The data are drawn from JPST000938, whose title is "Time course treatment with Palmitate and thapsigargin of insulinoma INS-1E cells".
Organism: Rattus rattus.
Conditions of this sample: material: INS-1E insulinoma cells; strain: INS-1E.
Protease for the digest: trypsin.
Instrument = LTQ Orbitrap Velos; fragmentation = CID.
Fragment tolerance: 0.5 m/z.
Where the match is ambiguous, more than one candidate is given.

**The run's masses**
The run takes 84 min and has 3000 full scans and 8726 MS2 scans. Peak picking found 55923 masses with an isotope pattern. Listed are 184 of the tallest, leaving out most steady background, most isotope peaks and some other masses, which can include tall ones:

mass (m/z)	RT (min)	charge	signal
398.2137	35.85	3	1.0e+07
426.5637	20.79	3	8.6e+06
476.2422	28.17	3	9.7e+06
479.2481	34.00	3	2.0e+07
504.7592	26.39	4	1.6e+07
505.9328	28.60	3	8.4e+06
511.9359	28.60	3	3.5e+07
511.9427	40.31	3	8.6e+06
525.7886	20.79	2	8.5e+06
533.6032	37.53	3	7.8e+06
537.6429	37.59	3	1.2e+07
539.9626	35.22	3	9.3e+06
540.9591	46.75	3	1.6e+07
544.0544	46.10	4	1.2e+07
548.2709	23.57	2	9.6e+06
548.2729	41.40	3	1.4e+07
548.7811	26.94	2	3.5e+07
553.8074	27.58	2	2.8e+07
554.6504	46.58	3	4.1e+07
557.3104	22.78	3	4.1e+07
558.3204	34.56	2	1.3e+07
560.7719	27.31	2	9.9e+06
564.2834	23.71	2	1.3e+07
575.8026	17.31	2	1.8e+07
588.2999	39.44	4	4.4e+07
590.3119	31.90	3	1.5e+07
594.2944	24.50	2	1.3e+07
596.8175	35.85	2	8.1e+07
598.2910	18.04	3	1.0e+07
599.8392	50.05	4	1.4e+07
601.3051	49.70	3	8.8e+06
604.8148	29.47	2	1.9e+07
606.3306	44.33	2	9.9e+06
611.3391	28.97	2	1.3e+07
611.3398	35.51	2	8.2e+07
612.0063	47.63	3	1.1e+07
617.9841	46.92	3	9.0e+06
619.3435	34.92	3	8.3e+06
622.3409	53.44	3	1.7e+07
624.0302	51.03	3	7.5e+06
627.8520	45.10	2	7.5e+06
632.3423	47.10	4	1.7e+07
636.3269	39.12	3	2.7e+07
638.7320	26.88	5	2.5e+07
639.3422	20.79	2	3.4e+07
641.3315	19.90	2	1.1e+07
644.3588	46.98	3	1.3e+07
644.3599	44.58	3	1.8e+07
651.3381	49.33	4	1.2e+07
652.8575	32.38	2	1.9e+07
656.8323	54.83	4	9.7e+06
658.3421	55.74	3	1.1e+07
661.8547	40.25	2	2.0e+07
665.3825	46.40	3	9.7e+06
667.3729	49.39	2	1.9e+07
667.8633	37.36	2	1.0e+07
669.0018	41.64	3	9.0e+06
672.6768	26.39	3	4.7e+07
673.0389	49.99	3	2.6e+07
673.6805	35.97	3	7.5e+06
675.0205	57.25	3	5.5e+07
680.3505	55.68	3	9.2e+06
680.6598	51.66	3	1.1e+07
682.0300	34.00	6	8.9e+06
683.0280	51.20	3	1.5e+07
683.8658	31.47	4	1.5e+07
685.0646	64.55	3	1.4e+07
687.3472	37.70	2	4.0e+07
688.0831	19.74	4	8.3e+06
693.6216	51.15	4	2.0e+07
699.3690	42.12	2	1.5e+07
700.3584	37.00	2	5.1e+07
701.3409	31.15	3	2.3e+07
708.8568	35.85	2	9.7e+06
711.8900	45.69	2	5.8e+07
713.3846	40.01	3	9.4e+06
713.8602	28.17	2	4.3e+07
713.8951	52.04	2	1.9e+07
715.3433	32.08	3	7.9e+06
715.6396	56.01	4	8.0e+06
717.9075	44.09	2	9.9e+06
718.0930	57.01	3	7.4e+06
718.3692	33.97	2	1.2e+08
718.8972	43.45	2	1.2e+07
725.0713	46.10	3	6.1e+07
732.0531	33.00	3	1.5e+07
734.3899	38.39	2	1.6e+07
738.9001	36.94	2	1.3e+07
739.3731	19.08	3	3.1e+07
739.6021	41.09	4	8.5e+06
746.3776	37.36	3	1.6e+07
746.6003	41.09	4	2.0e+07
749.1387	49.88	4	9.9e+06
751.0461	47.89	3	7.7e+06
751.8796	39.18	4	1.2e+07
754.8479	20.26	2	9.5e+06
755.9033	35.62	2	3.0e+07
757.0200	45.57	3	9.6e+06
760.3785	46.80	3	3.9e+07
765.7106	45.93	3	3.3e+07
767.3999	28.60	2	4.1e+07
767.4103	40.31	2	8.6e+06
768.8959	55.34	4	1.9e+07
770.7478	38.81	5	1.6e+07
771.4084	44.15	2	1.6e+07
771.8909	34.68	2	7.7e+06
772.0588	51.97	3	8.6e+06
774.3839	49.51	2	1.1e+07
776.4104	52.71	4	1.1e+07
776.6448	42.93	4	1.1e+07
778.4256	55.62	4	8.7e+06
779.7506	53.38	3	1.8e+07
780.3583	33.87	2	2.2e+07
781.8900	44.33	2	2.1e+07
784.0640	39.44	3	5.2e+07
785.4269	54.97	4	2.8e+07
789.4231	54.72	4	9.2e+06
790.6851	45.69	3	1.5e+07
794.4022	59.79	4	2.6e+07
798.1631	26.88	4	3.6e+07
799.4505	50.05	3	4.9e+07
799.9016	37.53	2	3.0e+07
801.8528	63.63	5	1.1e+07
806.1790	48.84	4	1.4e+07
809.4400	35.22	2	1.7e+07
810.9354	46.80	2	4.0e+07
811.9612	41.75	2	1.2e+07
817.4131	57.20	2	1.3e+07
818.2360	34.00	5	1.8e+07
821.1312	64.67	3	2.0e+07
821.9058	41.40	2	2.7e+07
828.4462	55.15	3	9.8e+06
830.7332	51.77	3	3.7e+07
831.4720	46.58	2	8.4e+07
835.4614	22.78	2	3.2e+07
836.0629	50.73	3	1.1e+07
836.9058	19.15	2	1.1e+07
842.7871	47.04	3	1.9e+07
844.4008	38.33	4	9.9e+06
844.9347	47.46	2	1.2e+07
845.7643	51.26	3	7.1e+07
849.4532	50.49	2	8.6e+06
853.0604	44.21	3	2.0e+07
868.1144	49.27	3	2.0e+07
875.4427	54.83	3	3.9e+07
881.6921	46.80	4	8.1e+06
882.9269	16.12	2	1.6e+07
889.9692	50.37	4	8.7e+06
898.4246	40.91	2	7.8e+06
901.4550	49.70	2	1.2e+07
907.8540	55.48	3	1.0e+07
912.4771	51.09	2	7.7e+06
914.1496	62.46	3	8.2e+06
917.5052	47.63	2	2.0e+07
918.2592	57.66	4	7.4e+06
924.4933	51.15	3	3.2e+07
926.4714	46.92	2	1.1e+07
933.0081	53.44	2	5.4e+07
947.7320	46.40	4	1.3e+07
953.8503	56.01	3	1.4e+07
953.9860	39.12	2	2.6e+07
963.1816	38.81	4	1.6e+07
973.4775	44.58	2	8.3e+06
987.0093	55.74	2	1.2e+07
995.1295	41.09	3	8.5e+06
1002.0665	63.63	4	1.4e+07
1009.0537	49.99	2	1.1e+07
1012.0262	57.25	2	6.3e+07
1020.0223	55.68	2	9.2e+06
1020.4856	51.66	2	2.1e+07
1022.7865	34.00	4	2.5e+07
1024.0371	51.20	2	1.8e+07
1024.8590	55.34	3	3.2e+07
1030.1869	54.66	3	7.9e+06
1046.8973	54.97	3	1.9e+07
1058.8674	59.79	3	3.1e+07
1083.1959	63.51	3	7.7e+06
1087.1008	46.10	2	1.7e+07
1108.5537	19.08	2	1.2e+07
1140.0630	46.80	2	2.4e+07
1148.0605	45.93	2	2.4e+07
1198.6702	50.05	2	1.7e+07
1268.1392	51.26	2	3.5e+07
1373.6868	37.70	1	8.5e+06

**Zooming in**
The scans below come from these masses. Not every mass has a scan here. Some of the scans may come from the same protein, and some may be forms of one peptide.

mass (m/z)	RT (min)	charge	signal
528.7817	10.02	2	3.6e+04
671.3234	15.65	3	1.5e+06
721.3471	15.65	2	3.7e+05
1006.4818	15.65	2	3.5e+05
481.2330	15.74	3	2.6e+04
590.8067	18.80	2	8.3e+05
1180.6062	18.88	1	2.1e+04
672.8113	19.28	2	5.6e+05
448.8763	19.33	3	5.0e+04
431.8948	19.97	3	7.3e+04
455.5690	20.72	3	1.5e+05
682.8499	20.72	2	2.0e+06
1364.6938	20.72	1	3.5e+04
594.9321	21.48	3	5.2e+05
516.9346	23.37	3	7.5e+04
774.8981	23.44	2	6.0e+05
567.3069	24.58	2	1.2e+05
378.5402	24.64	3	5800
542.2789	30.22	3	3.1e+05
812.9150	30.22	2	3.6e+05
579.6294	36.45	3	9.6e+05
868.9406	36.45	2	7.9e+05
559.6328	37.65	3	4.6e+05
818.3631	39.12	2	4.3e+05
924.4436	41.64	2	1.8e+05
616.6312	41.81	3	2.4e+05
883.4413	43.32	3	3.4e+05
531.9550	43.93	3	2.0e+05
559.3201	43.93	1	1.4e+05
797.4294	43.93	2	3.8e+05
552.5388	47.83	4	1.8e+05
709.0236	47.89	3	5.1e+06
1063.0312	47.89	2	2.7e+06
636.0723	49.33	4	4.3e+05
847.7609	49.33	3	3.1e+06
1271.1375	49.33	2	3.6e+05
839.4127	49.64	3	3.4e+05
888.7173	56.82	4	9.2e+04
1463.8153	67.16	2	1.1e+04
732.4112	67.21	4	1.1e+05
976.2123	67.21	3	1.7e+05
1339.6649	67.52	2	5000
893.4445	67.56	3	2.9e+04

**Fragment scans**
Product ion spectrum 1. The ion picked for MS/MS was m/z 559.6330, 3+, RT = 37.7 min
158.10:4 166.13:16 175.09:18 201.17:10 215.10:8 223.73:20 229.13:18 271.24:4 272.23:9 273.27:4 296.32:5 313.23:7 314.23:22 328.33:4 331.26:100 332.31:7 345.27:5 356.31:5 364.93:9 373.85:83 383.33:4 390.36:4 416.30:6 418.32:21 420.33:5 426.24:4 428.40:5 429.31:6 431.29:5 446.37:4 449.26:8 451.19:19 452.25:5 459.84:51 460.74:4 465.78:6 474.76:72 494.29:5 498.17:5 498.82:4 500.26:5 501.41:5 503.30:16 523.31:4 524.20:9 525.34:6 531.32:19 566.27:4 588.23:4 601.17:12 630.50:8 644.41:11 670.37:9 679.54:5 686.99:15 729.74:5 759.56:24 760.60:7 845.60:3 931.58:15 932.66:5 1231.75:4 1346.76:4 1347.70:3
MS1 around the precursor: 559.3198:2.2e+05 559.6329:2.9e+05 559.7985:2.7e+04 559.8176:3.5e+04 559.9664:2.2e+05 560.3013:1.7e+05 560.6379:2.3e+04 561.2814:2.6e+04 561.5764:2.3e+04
Best match: (itraq8)-LLIDGDGAGDDRR
How sure: confident, 99%
Assigned peaks: 331.26 -> y2 | 373.85 -> y7^2 | 459.84 -> y9^2 | 759.56 -> b4 | 314.23 -> y2-17 | 418.32 -> b1 | 223.73 -> y3^2 | 531.32 -> b2 | 451.19 -> y9-17^2 or y9-18^2 | 175.09 -> y1 | 166.13 -> y2^2 | 931.58 -> b6 | 644.41 -> b3 | 364.93 -> y7-18^2 | 630.50 -> y12^2 | 760.60 -> b4+i | 313.23 -> y2-18 | 429.31 -> y3-17 | 932.66 -> b6+i | 431.29 -> y8^2 | 1346.76 -> b11 | 390.36 -> a1 | 158.10 -> y1-17 | 1231.75 -> b10 | 446.37 -> y3 | 1347.70 -> b11+i

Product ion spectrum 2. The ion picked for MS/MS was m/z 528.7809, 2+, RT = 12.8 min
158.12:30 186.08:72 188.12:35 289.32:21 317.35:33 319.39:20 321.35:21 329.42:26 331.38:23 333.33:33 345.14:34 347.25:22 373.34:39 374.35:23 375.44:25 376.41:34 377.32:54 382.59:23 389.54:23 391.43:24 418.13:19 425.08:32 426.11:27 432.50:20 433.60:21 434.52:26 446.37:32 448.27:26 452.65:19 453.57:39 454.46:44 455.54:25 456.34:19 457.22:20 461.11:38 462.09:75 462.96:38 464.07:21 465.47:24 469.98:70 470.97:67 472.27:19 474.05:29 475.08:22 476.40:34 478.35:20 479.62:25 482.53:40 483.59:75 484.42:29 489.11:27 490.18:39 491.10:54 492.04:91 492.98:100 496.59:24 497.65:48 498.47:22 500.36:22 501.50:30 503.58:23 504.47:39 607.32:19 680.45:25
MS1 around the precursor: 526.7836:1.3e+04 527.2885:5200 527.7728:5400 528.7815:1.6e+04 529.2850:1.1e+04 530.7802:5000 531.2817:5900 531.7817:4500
Best match: unknown

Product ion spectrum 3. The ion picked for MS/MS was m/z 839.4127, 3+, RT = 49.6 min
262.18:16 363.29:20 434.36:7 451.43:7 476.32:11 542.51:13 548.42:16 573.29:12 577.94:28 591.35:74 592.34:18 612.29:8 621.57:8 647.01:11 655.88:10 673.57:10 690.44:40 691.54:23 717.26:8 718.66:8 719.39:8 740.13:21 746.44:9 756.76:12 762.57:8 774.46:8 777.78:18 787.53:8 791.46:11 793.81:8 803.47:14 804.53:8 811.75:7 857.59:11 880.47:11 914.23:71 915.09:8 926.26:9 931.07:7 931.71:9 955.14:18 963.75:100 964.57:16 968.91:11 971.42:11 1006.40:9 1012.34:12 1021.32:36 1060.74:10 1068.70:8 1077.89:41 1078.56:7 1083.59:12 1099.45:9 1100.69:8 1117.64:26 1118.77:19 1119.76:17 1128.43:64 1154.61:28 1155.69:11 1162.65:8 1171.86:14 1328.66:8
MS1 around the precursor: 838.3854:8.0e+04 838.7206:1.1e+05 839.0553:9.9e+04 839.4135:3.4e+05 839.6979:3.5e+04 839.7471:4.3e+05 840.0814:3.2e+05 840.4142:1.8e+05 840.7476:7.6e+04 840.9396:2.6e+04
Best match: (itraq8)-NLM(ox)M(ox)EGAASSAGEQLVDLTSR
How sure: confident, 99%
Assigned peaks: 963.75 -> b16^2 | 591.35 -> y5 | 914.23 -> b15^2 | 1128.43 -> b19^2 | 1077.89 -> b18^2 | 690.44 -> y6 | 1021.32 -> b17^2 | 1154.61 -> b8 | 577.94 -> b8^2 | 1117.64 -> y10 | 691.54 -> y6+i | 363.29 -> y3 | 1118.77 -> y10+i | 592.34 -> y5+i | 262.18 -> y2 | 803.47 -> y7 | 1171.86 -> b20^2 | 1083.59 -> b7 | 573.29 -> y5-18 | 476.32 -> y4 | 857.59 -> b14^2 | 1155.69 -> b8+i | 1060.74 -> y9 | 655.88 -> b10-18^2 | 931.71 -> y8 | 1328.66 -> b10 | 804.53 -> y7+i | 1162.65 -> b20-18^2 | 717.26 -> y14^2 | 621.57 -> b9^2 | 1068.70 -> b18-18^2

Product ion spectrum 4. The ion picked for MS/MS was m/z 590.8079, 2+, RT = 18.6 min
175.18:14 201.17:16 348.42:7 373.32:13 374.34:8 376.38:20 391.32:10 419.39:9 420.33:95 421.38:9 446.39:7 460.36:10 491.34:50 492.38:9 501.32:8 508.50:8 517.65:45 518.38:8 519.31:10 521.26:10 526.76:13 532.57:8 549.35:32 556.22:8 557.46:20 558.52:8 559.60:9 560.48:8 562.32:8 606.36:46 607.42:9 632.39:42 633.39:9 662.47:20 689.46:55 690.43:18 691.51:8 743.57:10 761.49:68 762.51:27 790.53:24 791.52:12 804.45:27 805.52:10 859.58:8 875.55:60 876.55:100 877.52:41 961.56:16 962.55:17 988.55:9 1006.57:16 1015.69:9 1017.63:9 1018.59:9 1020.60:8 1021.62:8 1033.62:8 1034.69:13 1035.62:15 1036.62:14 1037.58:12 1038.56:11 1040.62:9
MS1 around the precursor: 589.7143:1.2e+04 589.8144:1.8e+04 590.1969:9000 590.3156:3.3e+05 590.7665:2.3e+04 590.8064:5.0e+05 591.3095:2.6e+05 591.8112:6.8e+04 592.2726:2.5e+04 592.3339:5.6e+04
Best match: (itraq8)-DELQSER
How sure: confident, 99%
Assigned peaks: 420.33 -> b1 | 761.49 -> y6 | 632.39 -> y5 | 549.35 -> b2 | 762.51 -> y6+i | 790.53 -> b4 | 662.47 -> b3 | 1006.57 -> b6 | 175.18 -> y1 | 791.52 -> b4+i | 391.32 -> y3 | 519.31 -> y4 | 521.26 -> a2 | 421.38 -> b1+i | 633.39 -> y5+i | 988.55 -> b6-18 | 501.32 -> y4-18 | 859.58 -> b5-18

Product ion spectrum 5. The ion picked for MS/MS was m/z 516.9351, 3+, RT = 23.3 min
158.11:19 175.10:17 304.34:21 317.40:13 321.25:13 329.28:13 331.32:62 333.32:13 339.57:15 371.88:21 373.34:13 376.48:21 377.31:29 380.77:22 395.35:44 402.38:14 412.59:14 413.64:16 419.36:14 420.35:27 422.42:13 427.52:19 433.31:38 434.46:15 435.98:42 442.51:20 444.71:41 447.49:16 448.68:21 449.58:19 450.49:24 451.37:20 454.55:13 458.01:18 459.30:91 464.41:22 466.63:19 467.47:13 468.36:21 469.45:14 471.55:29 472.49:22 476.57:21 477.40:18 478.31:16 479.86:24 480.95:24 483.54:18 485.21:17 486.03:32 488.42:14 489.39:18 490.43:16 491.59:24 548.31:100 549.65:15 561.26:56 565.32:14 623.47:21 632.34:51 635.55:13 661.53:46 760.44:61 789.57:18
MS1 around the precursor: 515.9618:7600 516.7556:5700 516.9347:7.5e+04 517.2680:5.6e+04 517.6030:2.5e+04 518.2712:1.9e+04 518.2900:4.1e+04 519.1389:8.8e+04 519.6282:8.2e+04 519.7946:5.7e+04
Best match: (itraq8)-DQLQQAQEER
How sure: confident, 99%
Assigned peaks: 548.31 -> b2 | 459.30 -> b5^2 | 760.44 -> y6 | 561.26 -> y4 | 632.34 -> y5 | 661.53 -> b3 | 444.71 -> y7^2 | 433.31 -> y3 | 486.03 -> b6-18^2 | 420.35 -> b1 | 380.77 -> y6^2 | 623.47 -> b8^2 | 304.34 -> y2 | 789.57 -> b4 | 175.10 -> y1 | 434.46 -> y3+i | 565.32 -> y9^2

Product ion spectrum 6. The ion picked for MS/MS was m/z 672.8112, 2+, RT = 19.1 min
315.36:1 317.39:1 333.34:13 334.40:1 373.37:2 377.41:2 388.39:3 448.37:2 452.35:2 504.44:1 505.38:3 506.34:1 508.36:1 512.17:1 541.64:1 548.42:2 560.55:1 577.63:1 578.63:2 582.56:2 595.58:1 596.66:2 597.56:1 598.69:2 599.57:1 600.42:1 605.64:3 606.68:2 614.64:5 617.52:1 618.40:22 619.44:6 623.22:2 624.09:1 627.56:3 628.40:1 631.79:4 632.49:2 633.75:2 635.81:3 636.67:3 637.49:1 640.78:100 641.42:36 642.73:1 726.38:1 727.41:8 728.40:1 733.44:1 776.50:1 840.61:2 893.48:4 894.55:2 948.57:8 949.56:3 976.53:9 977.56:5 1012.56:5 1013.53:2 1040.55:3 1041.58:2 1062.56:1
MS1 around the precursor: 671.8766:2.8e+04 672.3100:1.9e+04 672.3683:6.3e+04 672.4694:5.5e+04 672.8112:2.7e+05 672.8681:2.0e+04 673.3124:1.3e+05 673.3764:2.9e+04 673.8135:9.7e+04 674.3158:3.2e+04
Best match: (itraq8)-M(ox)C(cam)DIGDASR
How sure: confident, 99%
Assigned peaks: 618.40 -> y6 | 333.34 -> y3 | 727.41 -> b3 | 619.44 -> y6+i | 1012.56 -> b6 | 893.48 -> y8 | 505.38 -> y5 | 452.35 -> b1 | 1013.53 -> b6+i | 894.55 -> y8+i | 728.40 -> b3+i | 506.34 -> y5+i

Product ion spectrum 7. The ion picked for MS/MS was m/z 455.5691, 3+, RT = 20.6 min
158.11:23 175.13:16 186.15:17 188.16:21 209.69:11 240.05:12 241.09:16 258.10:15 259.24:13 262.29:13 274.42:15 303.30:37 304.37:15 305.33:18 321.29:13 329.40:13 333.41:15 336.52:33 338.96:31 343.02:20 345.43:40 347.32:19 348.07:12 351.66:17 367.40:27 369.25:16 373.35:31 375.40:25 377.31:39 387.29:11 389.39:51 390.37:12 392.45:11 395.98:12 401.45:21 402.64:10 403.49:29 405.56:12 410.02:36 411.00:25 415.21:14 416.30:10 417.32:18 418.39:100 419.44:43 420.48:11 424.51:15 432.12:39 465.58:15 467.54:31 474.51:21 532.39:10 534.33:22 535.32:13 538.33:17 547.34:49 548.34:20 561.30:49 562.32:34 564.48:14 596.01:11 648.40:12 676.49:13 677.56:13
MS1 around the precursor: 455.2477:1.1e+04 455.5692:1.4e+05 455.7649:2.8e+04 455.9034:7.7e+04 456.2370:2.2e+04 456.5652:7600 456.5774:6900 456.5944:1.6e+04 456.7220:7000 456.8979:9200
Best match: (itraq8)-IEEQEEQR
How sure: confident, 99%
Assigned peaks: 418.39 -> b1 | 561.30 -> y4 | 547.34 -> b2 | 345.43 -> y5^2 | 432.12 -> y3 | 303.30 -> y2 | 410.02 -> y6^2 | 467.54 -> b5^2 | 474.51 -> y7^2 | 548.34 -> b2+i | 175.13 -> y1 | 676.49 -> b3 | 648.40 -> a3 | 596.01 -> b7^2

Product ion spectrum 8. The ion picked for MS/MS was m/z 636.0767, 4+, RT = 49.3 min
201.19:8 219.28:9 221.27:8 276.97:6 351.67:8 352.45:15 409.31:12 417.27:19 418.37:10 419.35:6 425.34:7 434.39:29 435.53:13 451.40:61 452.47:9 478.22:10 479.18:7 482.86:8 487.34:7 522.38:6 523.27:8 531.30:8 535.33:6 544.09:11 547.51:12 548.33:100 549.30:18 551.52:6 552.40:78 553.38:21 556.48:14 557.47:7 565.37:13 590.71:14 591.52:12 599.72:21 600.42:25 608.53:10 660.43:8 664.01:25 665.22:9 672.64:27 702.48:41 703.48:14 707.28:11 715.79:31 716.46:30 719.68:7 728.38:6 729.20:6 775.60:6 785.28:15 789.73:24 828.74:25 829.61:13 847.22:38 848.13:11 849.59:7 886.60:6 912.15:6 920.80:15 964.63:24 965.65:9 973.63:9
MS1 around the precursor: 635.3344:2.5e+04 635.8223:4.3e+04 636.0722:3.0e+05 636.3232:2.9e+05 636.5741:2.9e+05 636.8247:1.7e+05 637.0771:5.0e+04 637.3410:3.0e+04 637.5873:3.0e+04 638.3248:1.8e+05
Best match: (itraq8)-ENPGFDFSGAEISGNYTK(itraq8)
How sure: fairly confident, 90%
Assigned peaks: 548.33 -> b2 | 552.40 -> y2 | 451.40 -> y1 | 702.48 -> b4 | 847.22 -> y13^2 | 715.79 -> y11^2 or y3 | 434.39 -> b1 | 672.64 -> y10^2 | 828.74 -> b13^2 | 789.73 -> y12^2 | 964.63 -> b6 | 553.38 -> y2+i | 549.30 -> b2+i | 785.28 -> b12^2 | 920.80 -> y14^2 | 703.48 -> b4+i | 544.09 -> y7^2 | 608.53 -> y8^2 | 965.65 -> b6+i | 973.63 -> y6 | 452.47 -> y1+i | 531.30 -> b2-17 | 849.59 -> b5 | 487.34 -> y6^2 | 276.97 -> y2^2 | 728.38 -> b11^2 | 886.60 -> y5

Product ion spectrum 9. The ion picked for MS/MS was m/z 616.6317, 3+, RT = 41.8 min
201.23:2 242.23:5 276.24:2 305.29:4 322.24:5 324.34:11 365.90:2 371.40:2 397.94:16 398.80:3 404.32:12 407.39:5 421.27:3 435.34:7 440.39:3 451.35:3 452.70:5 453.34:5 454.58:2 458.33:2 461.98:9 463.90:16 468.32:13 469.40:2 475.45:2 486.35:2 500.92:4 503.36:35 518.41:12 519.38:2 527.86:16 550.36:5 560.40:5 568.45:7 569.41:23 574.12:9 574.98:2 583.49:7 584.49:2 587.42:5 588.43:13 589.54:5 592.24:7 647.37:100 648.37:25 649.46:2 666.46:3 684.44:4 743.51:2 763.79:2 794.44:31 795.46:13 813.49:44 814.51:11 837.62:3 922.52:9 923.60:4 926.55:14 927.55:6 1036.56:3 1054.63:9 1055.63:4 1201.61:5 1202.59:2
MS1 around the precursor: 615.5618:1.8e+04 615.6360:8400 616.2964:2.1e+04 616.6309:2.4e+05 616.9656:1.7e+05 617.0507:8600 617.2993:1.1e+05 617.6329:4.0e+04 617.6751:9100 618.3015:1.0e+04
Best match: (itraq8)-YESELQM(ox)PDIM(ox)R
How sure: confident, 99%
Assigned peaks: 647.37 -> y5 | 813.49 -> b4 | 794.44 -> y6 | 648.37 -> y5+i | 569.41 -> a2 | 527.86 -> b6^2 | 397.94 -> y6^2 | 463.90 -> b5^2 | 926.55 -> b5 | 468.32 -> b1 | 518.41 -> y8^2 | 324.34 -> y5^2 | 814.51 -> b4+i | 461.98 -> y7^2 | 922.52 -> y7 | 1054.63 -> b6 | 435.34 -> y3 | 927.55 -> b5+i | 322.24 -> y2 | 1201.61 -> b7 | 550.36 -> y4 | 923.60 -> y7+i | 1055.63 -> b6+i | 305.29 -> y2-17 | 684.44 -> b3 | 666.46 -> b3-18 | 1036.56 -> b6-18 | 440.39 -> a1 | 837.62 -> b11^2 | 469.40 -> b1+i | 1202.59 -> b7+i

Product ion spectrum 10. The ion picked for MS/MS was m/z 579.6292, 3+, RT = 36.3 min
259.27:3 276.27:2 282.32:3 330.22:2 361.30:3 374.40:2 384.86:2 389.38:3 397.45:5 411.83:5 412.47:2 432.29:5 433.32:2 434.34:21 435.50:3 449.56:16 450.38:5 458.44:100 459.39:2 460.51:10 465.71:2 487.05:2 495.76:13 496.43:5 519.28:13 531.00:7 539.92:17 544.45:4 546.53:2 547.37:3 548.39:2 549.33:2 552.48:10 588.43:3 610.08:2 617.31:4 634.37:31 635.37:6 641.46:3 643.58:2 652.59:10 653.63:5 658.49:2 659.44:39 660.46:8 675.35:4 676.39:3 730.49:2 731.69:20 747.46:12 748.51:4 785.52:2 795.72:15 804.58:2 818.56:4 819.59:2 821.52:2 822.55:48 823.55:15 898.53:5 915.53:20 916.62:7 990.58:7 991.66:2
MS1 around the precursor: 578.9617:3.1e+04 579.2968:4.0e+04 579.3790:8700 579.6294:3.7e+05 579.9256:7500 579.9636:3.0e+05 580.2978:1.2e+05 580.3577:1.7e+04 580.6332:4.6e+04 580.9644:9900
Best match: (itraq8)-EPGAYPALDSRQE
How sure: confident, 99%
Assigned peaks: 458.44 -> y8^2 | 822.55 -> b5 | 659.44 -> b4 | 634.37 -> y5 | 434.34 -> b1 | 915.53 -> y8 | 731.69 -> b11^2 | 539.92 -> y9^2 | 795.72 -> b12^2 | 823.55 -> b5+i | 495.76 -> b7^2 | 519.28 -> y4 | 747.46 -> y6 | 460.51 -> b6^2 | 552.48 -> b8^2 | 652.59 -> y12^2 | 660.46 -> b4+i | 990.58 -> b7 | 916.62 -> y8+i | 635.37 -> y5+i | 432.29 -> y3 | 898.53 -> y8-17 | 818.56 -> y7 | 617.31 -> y5-17 | 748.51 -> y6+i | 435.50 -> b1+i | 641.46 -> b4-18 | 588.43 -> b3 | 804.58 -> b5-18 | 819.59 -> y7+i | 991.66 -> b7+i | 374.40 -> y6^2

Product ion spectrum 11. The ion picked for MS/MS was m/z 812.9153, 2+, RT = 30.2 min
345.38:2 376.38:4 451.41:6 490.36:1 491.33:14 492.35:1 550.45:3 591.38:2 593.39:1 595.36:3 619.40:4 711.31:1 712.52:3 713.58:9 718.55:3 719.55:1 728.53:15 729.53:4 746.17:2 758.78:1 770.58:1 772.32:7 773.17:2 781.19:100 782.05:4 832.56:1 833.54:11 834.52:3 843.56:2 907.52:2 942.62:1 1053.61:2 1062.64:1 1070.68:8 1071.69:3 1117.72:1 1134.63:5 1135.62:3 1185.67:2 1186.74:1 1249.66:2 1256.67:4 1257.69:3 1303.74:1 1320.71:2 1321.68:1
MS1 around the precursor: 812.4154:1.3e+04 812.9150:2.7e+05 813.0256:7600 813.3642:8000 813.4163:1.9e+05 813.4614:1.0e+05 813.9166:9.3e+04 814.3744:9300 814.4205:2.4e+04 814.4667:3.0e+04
Best match: (itraq8)-ADQVDTQQLM(ox)R
How sure: fairly confident, 90%
Assigned peaks: 491.33 -> b2 | 833.54 -> b5 | 1134.63 -> y9 | 376.38 -> b1 | 619.40 -> b3 | 718.55 -> b4 | 834.52 -> b5+i | 1135.62 -> y9+i | 1249.66 -> y10 | 591.38 -> a3 | 492.35 -> b2+i | 1062.64 -> b7 | 719.55 -> b4+i | 1303.74 -> b9

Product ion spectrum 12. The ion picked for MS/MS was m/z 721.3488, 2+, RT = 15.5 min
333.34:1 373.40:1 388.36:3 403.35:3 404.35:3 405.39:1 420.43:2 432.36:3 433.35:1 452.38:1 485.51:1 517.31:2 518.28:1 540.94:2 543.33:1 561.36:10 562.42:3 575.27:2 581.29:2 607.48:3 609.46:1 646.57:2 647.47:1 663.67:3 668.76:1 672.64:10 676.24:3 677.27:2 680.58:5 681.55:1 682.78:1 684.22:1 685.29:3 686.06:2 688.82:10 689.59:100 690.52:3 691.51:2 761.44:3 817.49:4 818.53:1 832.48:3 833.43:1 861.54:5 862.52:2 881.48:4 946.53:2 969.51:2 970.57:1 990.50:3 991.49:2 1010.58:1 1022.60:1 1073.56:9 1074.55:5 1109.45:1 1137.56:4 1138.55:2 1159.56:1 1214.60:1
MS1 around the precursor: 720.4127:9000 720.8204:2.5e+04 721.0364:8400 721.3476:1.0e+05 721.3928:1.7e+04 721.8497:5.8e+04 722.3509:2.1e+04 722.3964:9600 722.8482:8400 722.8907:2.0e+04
Best match: (itraq8)-M(ox)EGQDEVSAR
How sure: fairly confident, 90%
Assigned peaks: 561.36 -> y5 | 861.54 -> y8 | 881.48 -> b5 | 432.36 -> y4 | 990.50 -> y9 | 562.42 -> y5+i | 581.29 -> b2 | 862.52 -> y8+i | 991.49 -> y9+i | 433.35 -> y4+i

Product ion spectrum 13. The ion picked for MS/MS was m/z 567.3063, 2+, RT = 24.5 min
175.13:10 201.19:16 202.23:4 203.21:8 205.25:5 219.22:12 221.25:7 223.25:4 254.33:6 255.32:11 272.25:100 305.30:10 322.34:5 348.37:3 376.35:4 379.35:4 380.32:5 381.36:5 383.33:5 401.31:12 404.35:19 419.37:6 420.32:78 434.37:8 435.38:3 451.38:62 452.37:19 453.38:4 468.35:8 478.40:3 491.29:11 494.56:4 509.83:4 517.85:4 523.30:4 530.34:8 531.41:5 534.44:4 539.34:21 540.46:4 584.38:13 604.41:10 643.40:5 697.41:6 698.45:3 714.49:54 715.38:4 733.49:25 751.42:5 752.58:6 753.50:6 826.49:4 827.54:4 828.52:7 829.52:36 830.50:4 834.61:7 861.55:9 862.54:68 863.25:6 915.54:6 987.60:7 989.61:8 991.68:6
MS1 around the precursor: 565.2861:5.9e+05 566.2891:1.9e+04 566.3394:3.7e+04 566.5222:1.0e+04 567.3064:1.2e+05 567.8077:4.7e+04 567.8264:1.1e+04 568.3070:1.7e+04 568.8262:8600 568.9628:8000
Best match: (itraq8)-DALEEPR
How sure: confident, 99%
Assigned peaks: 272.25 -> y2 | 420.32 -> b1 | 862.54 -> b5 | 714.49 -> y6 | 733.49 -> b4 | 401.31 -> y3 | 255.32 -> y2-17 | 491.29 -> b2 | 175.13 -> y1 | 604.41 -> b3 | 530.34 -> y4 | 254.33 -> y2-18 | 697.41 -> y6-17 | 643.40 -> y5 | 322.34 -> y5^2 | 383.33 -> y3-18 | 698.45 -> y6-17+i

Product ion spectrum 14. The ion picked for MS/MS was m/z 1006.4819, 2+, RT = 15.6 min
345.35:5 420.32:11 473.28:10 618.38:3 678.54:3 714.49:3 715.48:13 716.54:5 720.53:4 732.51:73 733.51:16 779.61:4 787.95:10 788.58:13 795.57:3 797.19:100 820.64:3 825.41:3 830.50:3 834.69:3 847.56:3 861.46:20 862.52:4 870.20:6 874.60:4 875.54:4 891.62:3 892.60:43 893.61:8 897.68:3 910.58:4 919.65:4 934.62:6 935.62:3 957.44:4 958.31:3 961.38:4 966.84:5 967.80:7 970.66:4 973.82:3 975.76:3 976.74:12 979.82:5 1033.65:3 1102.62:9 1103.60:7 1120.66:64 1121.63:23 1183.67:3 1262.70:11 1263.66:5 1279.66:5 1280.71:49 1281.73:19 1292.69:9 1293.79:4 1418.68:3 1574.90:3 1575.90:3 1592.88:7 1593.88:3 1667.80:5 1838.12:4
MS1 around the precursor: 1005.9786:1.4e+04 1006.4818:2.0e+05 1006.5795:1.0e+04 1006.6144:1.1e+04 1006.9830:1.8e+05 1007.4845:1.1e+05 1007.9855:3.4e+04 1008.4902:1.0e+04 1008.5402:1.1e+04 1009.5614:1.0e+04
Best match: (itraq8)-DSGRGDSVSDNGSEAVR
How sure: confident, 99%
Assigned peaks: 797.19 -> y16^2 | 732.51 -> y7 | 1120.66 -> y11 | 1280.71 -> b10 | 892.60 -> b6 | 1121.63 -> y11+i | 1281.73 -> b10+i | 733.51 -> y7+i | 715.48 -> y7-17 | 1262.70 -> b10-18 | 420.32 -> b1 | 787.95 -> y16-18^2 | 1292.69 -> y13 | 1102.62 -> y11-18 | 893.61 -> b6+i | 1592.88 -> y16 | 934.62 -> y9 | 345.35 -> y3 | 1667.80 -> b14 | 716.54 -> y7-17+i | 874.60 -> b6-18 | 1293.79 -> y13+i | 720.53 -> b4 | 1574.90 -> y16-18 | 830.50 -> y8-17 | 1033.65 -> y10 | 935.62 -> y9+i | 714.49 -> y7-18 | 1593.88 -> y16+i | 847.56 -> y8

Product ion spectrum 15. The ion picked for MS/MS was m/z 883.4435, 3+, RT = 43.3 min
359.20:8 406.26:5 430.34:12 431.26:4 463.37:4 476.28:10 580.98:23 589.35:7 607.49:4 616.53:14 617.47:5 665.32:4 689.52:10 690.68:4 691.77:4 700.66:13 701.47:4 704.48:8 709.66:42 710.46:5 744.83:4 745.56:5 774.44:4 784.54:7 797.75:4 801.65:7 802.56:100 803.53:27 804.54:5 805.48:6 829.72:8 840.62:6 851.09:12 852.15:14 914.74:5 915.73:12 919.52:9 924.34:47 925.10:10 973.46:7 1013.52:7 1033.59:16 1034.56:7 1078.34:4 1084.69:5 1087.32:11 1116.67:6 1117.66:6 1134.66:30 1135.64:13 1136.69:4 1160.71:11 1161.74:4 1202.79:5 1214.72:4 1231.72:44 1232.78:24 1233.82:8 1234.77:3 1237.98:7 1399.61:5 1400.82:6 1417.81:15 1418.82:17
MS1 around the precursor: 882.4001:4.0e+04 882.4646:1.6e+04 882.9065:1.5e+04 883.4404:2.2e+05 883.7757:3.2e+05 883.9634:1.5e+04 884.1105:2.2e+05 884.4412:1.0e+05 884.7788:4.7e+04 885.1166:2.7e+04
Best match: (itraq8)-TGPEIPNM(ox)APSVTNNTDLTEAR
How sure: confident, 99%
Assigned peaks: 802.56 -> b5 | 924.34 -> y17^2 | 1231.72 -> b9 | 709.66 -> y13^2 | 1134.66 -> y10 | 803.53 -> b5+i | 1232.78 -> b9+i | 580.98 -> b8^2 | 1033.59 -> y9 | 1417.81 -> y13 | 616.53 -> b9^2 | 700.66 -> y13-18^2 | 1135.64 -> y10+i | 1160.71 -> b8 | 1087.32 -> b18^2 | 689.52 -> b4 | 476.28 -> y4 | 919.52 -> y8 | 704.48 -> y6 | 1034.56 -> y9+i | 1013.52 -> b7 | 784.54 -> b5-18 | 589.35 -> y5 | 805.48 -> y7 | 1117.66 -> y10-17 | 1116.67 -> y10-18 | 406.26 -> b1 | 1161.74 -> b8+i | 1214.72 -> b9-17 | 463.37 -> b2 | 690.68 -> b4+i

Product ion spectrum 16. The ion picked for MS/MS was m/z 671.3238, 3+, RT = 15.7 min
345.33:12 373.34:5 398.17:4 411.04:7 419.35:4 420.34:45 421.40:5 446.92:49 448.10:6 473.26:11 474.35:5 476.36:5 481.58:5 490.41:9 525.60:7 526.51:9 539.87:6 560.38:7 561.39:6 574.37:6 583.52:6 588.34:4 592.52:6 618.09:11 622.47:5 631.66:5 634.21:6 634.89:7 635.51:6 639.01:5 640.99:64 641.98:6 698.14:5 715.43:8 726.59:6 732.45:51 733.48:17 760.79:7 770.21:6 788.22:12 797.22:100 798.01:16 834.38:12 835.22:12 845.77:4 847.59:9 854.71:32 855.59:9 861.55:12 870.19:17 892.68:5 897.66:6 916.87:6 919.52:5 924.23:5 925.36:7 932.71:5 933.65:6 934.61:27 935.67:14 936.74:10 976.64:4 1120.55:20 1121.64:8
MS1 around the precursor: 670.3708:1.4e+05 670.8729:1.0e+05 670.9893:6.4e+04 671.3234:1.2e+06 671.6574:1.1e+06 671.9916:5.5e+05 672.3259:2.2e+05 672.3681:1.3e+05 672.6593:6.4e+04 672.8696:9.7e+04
The same neutral mass as scan 14, in a different charge state and at about the same time. Shared peaks include that scan's b1, b6, y3, y7, y8, y9, y11 and y16^2.
Best match: (itraq8)-DSGRGDSVSDNGSEAVR
How sure: confident, 99%
Assigned peaks: 797.22 -> y16^2 | 640.99 -> b10^2 | 732.45 -> y7 | 446.92 -> b6^2 | 420.34 -> b1 | 934.61 -> y9 | 1120.55 -> y11 | 733.48 -> y7+i | 870.19 -> b15^2 | 935.67 -> y9+i | 345.33 -> y3 | 788.22 -> y16-18^2 | 834.38 -> b14^2 | 490.41 -> b7^2 | 847.59 -> y8 | 715.43 -> y7-17 | 1121.64 -> y11+i | 583.52 -> b9^2 | 539.87 -> b8^2 | 726.59 -> b12^2 | 919.52 -> b16^2 | 892.68 -> b6 | 698.14 -> b11^2 | 421.40 -> b1+i

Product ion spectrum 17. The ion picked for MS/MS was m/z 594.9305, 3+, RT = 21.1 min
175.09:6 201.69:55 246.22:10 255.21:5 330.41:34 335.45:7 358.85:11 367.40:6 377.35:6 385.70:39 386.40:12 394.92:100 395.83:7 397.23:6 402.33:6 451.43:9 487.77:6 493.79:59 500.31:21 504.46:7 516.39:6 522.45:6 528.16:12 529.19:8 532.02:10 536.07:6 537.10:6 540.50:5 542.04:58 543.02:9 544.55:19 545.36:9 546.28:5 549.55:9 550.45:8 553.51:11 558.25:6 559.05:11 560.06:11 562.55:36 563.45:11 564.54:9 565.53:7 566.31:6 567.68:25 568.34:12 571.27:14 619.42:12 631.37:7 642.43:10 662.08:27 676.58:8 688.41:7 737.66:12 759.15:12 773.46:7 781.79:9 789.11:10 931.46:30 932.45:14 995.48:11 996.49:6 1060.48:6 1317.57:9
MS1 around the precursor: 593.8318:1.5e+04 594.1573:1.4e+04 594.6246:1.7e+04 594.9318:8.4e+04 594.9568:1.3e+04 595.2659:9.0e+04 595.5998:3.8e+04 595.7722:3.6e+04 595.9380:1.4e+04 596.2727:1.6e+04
Best match: (ac)-M(ox)DRYAGAGDEAADRAR
How sure: confident, 99%
Assigned peaks: 394.92 -> y7^2 | 493.79 -> y14^3 | 201.69 -> y3^2 | 562.55 -> b10^2 | 330.41 -> y6^2 | 662.08 -> y13^2 | 500.31 -> y4-17 | 571.27 -> y5-17 or y12-18^2 | 995.48 -> b9 | 642.43 -> y6-17 | 532.02 -> y15^3 | 246.22 -> y2 | 402.33 -> y3 | 516.39 -> y10^2 | 996.49 -> b9+i | 175.09 -> y1

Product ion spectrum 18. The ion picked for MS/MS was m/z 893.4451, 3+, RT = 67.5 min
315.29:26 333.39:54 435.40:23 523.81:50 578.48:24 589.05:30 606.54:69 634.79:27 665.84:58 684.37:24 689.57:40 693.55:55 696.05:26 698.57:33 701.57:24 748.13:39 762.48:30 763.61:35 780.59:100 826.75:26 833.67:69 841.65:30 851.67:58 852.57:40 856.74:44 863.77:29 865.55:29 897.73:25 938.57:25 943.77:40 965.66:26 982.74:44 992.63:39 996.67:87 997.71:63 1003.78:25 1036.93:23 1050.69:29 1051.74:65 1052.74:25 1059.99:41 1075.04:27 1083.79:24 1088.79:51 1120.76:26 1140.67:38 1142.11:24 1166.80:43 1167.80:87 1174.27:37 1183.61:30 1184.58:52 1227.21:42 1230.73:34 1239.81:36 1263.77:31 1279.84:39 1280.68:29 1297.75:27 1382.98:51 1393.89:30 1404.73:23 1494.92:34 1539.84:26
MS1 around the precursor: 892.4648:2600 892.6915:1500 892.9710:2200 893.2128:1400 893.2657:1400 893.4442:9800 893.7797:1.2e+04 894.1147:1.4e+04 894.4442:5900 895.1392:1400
Best match: (itraq8)-LC(cam)DFGVSGQLIDSMANSFVGTR
How sure: confident, 99%
Assigned peaks: 780.59 -> y7 | 996.67 -> b6 | 997.71 -> b6+i | 851.67 -> y8 | 693.55 -> b3 | 333.39 -> y3 | 1184.58 -> y11 | 982.74 -> y9 | 852.57 -> y8+i | 748.13 -> b11^2 | 1140.67 -> b8 | 1494.92 -> b11 | 1393.89 -> y13-17 | 1050.69 -> b17^2 | 1297.75 -> y12 | 965.66 -> y9-17 | 315.29 -> y3-18 | 897.73 -> b5 | 1083.79 -> b7 | 578.48 -> b2

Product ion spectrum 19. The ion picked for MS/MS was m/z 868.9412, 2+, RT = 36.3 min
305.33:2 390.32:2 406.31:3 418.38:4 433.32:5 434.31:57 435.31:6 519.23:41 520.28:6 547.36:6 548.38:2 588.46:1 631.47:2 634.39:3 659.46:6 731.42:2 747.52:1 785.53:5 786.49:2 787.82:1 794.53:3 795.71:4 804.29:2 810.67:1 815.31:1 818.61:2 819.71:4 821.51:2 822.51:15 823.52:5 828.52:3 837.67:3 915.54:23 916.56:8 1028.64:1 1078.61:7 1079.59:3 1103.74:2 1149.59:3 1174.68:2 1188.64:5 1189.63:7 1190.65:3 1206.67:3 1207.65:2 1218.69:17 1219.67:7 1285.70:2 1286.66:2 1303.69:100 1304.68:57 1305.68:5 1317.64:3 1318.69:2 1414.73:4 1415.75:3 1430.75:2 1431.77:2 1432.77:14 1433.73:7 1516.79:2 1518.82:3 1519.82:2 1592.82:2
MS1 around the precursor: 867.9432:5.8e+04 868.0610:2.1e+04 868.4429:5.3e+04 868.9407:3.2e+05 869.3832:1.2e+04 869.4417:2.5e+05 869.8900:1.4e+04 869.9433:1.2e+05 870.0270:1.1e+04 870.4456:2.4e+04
The same neutral mass as scan 10, in a different charge state and at about the same time. The peaks in common include scan 10's b1, b4, b5, b11^2, y4, y5 and y8.
Best match: (itraq8)-EPGAYPALDSRQE
How sure: confident, 99%
Assigned peaks: 1303.69 -> y12 | 1304.68 -> y12+i | 434.31 -> b1 | 519.23 -> y4 | 915.54 -> y8 | 1218.69 -> b9 | 822.51 -> b5 | 916.56 -> y8+i | 1189.63 -> y11-17 | 1078.61 -> y9 | 1219.67 -> b9+i | 659.46 -> b4 | 435.31 -> b1+i | 520.28 -> y4+i | 1188.64 -> y11-18 | 823.52 -> b5+i | 1305.68 -> b10 | 406.31 -> a1 | 1079.59 -> y9+i | 634.39 -> y5 | 794.53 -> a5 | 1206.67 -> y11 | 1149.59 -> y10 | 1103.74 -> b8 | 1285.70 -> y12-18 | 731.42 -> b11^2 | 631.47 -> a4 | 1207.65 -> y11+i

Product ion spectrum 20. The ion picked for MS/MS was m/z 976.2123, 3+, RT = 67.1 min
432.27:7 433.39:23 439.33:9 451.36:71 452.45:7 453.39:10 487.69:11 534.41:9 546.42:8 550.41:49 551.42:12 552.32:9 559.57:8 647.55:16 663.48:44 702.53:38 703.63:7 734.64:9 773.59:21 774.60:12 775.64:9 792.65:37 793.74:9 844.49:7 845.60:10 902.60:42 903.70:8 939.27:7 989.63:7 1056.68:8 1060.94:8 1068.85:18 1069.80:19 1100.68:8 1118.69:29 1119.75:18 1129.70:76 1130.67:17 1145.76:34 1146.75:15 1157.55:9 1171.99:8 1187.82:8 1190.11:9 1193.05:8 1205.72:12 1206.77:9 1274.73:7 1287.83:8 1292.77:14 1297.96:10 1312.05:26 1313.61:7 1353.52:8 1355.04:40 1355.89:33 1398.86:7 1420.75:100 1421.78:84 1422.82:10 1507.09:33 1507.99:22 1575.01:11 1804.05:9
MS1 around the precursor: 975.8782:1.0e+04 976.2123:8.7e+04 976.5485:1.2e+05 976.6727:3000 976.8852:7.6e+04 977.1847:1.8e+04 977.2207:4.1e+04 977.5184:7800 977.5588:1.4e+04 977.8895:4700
Best match: (itraq8)-QLGVAESESSGAPIDLLYELVK(itraq8)
How sure: confident, 99%
Assigned peaks: 1420.75 -> b12 | 1421.78 -> b12+i | 451.36 -> y1 | 550.41 -> y2 | 663.48 -> y3 | 902.60 -> b6 | 702.53 -> b4 | 792.65 -> y4 | 1507.09 -> y10 | 1118.69 -> b8 | 433.39 -> b1 | 1507.99 -> y10+i | 773.59 -> b5 | 1068.85 -> y6 or y17-18^2 | 1119.75 -> b8+i | 1292.77 -> b10 | 551.42 -> y2+i | 1205.72 -> b9 | 793.74 -> y4+i | 1206.77 -> b9+i | 903.70 -> b6+i | 546.42 -> b2 | 1100.68 -> b8-18 | 1187.82 -> b9-18 | 703.63 -> b4+i | 989.63 -> b7 | 1274.73 -> b10-18 | 452.45 -> y1+i

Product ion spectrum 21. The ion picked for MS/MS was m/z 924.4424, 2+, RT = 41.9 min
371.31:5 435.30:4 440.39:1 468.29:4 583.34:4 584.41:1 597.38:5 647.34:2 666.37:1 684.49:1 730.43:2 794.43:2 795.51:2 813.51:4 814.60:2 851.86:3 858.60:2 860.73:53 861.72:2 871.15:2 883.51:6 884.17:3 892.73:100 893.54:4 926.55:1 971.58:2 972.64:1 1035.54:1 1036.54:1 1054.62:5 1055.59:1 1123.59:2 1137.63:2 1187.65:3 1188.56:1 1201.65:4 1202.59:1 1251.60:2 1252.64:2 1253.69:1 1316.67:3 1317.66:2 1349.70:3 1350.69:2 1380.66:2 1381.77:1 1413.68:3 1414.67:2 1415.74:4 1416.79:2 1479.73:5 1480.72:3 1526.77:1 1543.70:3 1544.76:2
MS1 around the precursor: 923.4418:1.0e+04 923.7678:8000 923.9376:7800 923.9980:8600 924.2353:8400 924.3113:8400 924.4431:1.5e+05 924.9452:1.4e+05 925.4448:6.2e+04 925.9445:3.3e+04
Same neutral mass as scan 9, in a different charge state and at about the same time. The peaks in common include that scan's b1, b4, b5, b6, b7, y3, y5 and y6.
Best match: (itraq8)-YESELQM(ox)PDIM(ox)R
How sure: fairly confident, 90%
Assigned peaks: 597.38 -> b2 | 1054.62 -> b6 | 468.29 -> b1 | 1201.65 -> b7 | 813.51 -> b4 | 435.30 -> y3 | 1413.68 -> b9 | 647.34 -> y5 | 1380.66 -> y11 | 794.43 -> y6 | 1414.67 -> b9+i | 814.60 -> b4+i | 1202.59 -> b7+i | 926.55 -> b5 | 1055.59 -> b6+i | 1381.77 -> y11+i | 1526.77 -> b10

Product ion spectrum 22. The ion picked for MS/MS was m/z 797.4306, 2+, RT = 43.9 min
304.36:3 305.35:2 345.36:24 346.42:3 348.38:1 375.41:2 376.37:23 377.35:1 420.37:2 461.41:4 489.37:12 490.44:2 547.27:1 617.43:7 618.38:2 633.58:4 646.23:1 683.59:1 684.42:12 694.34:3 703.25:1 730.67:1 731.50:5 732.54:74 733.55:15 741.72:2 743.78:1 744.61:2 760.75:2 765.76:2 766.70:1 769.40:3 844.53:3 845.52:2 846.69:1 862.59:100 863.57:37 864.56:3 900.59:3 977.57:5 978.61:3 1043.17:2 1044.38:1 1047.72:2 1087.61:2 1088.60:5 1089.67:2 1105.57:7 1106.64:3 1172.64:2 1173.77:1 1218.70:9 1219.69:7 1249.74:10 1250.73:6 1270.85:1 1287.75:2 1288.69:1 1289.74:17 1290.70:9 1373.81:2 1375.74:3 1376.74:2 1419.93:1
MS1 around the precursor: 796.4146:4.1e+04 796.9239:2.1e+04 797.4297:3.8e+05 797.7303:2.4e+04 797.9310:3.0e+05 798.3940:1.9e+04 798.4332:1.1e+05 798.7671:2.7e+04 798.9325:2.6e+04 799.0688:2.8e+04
Best match: (itraq8)-AIQDPAFSDGIR
How sure: confident, 99%
Assigned peaks: 862.59 -> y8 | 732.54 -> b4 | 863.57 -> y8+i | 345.36 -> y3 | 376.37 -> b1 | 1289.74 -> b10-17 | 733.55 -> b4+i | 489.37 -> b2 or y9^2 | 1249.74 -> b9 | 1290.70 -> b10-17+i | 1218.70 -> y11 | 617.43 -> b3 | 1105.57 -> y10 | 1219.69 -> y11+i | 1250.73 -> b9+i | 977.57 -> y9 | 1088.60 -> y10-17 | 461.41 -> a2 | 1106.64 -> y10+i | 900.59 -> b6 | 694.34 -> y6 | 844.53 -> y8-18 | 978.61 -> y9+i | 1047.72 -> b7 | 1089.67 -> y10-17+i | 618.38 -> b3+i | 377.35 -> b1+i

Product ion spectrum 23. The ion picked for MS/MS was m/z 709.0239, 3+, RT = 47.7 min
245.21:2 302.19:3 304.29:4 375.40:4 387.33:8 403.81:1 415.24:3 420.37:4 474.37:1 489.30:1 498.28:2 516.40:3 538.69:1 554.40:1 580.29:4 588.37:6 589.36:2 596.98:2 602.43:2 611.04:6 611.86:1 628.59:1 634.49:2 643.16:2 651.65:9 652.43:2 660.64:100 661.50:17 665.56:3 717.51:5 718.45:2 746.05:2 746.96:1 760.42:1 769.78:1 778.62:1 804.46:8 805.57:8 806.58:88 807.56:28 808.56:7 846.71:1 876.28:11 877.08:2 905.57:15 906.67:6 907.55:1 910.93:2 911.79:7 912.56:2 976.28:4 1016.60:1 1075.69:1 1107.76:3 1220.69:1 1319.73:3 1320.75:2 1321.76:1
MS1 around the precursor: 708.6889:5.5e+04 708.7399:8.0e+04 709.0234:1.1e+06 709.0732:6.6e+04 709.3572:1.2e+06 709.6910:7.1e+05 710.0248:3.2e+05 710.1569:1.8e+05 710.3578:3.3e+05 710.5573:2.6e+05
Best match: (itraq8)-DC(cam)LIPM(ox)GITSENVAER
How sure: confident, 99%
Assigned peaks: 660.64 -> y12^2 | 806.58 -> b4 | 807.56 -> b4+i | 905.57 -> y8 | 876.28 -> b13^2 | 651.65 -> y12-18^2 | 804.46 -> y7 | 911.79 -> b14^2 | 588.37 -> y5 | 611.04 -> b8^2 | 906.67 -> y8+i | 717.51 -> y6 | 580.29 -> b2 | 375.40 -> y3 | 976.28 -> b15^2 | 420.37 -> b1 | 304.29 -> y2 | 1319.73 -> y12 | 665.56 -> a3 | 1107.76 -> b7 | 1320.75 -> y12+i | 718.45 -> y6+i | 589.36 -> y5+i | 1075.69 -> y10

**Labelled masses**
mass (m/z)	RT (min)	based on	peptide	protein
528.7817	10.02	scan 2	unknown	-
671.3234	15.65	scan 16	(itraq8)-DSGRGDSVSDNGSEAVR	Pdcd4
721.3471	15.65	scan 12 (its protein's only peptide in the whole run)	(itraq8)-M(ox)EGQDEVSAR	Lmbr1 (rests on one peptide)
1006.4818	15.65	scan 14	(itraq8)-DSGRGDSVSDNGSEAVR	Pdcd4
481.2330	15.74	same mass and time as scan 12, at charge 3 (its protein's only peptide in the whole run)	(itraq8)-M(ox)EGQDEVSAR	Lmbr1 (rests on one peptide)
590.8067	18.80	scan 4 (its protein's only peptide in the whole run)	(itraq8)-DELQSER	Smc3 (rests on one peptide)
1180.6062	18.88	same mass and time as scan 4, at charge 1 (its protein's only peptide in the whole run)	(itraq8)-DELQSER	Smc3 (rests on one peptide)
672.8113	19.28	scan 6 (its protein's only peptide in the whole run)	(itraq8)-M(ox)C(cam)DIGDASR	Tut7 (rests on one peptide)
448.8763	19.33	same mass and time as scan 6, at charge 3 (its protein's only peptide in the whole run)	(itraq8)-M(ox)C(cam)DIGDASR	Tut7 (rests on one peptide)
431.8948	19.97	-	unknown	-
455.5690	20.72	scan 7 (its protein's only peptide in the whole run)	(itraq8)-IEEQEEQR	Eif4g3 (rests on one peptide)
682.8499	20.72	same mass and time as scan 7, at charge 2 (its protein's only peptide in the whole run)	(itraq8)-IEEQEEQR	Eif4g3 (rests on one peptide)
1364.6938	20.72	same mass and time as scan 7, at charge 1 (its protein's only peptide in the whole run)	(itraq8)-IEEQEEQR	Eif4g3 (rests on one peptide)
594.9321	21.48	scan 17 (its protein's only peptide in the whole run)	(ac)-M(ox)DRYAGAGDEAADRAR	Dgcr6 (rests on one peptide)
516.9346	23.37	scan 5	(itraq8)-DQLQQAQEER	Gripap1
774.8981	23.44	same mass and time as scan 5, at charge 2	(itraq8)-DQLQQAQEER	Gripap1
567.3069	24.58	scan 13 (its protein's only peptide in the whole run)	(itraq8)-DALEEPR	Usp42 (rests on one peptide)
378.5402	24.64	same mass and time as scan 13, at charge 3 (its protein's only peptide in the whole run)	(itraq8)-DALEEPR	Usp42 (rests on one peptide)
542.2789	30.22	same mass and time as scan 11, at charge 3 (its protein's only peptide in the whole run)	(itraq8)-ADQVDTQQLM(ox)R	Ehd4 (rests on one peptide)
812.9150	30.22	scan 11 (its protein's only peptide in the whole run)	(itraq8)-ADQVDTQQLM(ox)R	Ehd4 (rests on one peptide)
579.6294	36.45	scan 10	(itraq8)-EPGAYPALDSRQE	Chgb
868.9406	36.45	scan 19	(itraq8)-EPGAYPALDSRQE	Chgb
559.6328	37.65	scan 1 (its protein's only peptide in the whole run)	(itraq8)-LLIDGDGAGDDRR	Thoc7 (rests on one peptide)
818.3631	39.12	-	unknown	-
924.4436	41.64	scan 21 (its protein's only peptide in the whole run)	(itraq8)-YESELQM(ox)PDIM(ox)R	Naa30 (rests on one peptide)
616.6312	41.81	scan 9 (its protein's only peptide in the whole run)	(itraq8)-YESELQM(ox)PDIM(ox)R	Naa30 (rests on one peptide)
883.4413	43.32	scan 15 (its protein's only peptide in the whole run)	(itraq8)-TGPEIPNM(ox)APSVTNNTDLTEAR	Golga1 (rests on one peptide)
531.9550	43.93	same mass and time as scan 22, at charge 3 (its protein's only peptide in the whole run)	(itraq8)-AIQDPAFSDGIR	Huwe1 (rests on one peptide)
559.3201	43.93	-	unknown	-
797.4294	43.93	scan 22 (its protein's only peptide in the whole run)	(itraq8)-AIQDPAFSDGIR	Huwe1 (rests on one peptide)
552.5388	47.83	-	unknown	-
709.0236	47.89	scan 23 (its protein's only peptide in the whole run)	(itraq8)-DC(cam)LIPM(ox)GITSENVAER	Acaa1a (or a close relative) (rests on one peptide)
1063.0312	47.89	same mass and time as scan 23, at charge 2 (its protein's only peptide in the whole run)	(itraq8)-DC(cam)LIPM(ox)GITSENVAER	Acaa1a (or a close relative) (rests on one peptide)
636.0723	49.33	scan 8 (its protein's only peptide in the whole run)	(itraq8)-ENPGFDFSGAEISGNYTK(itraq8)	Nudcd2 (rests on one peptide)
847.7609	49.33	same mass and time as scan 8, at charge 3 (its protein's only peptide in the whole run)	(itraq8)-ENPGFDFSGAEISGNYTK(itraq8)	Nudcd2 (rests on one peptide)
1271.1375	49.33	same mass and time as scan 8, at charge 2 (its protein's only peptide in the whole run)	(itraq8)-ENPGFDFSGAEISGNYTK(itraq8)	Nudcd2 (rests on one peptide)
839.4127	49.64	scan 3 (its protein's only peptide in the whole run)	(itraq8)-NLM(ox)M(ox)EGAASSAGEQLVDLTSR	Smg1 (rests on one peptide)
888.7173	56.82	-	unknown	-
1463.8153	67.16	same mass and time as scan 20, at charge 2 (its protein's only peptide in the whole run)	(itraq8)-QLGVAESESSGAPIDLLYELVK(itraq8)	Wiz (rests on one peptide)
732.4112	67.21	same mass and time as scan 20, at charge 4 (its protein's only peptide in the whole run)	(itraq8)-QLGVAESESSGAPIDLLYELVK(itraq8)	Wiz (rests on one peptide)
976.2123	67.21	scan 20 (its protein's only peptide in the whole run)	(itraq8)-QLGVAESESSGAPIDLLYELVK(itraq8)	Wiz (rests on one peptide)
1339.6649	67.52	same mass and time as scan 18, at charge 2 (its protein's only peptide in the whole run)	(itraq8)-LC(cam)DFGVSGQLIDSMANSFVGTR	Map2k1 (or a close relative) (rests on one peptide)
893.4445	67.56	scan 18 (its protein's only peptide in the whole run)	(itraq8)-LC(cam)DFGVSGQLIDSMANSFVGTR	Map2k1 (or a close relative) (rests on one peptide)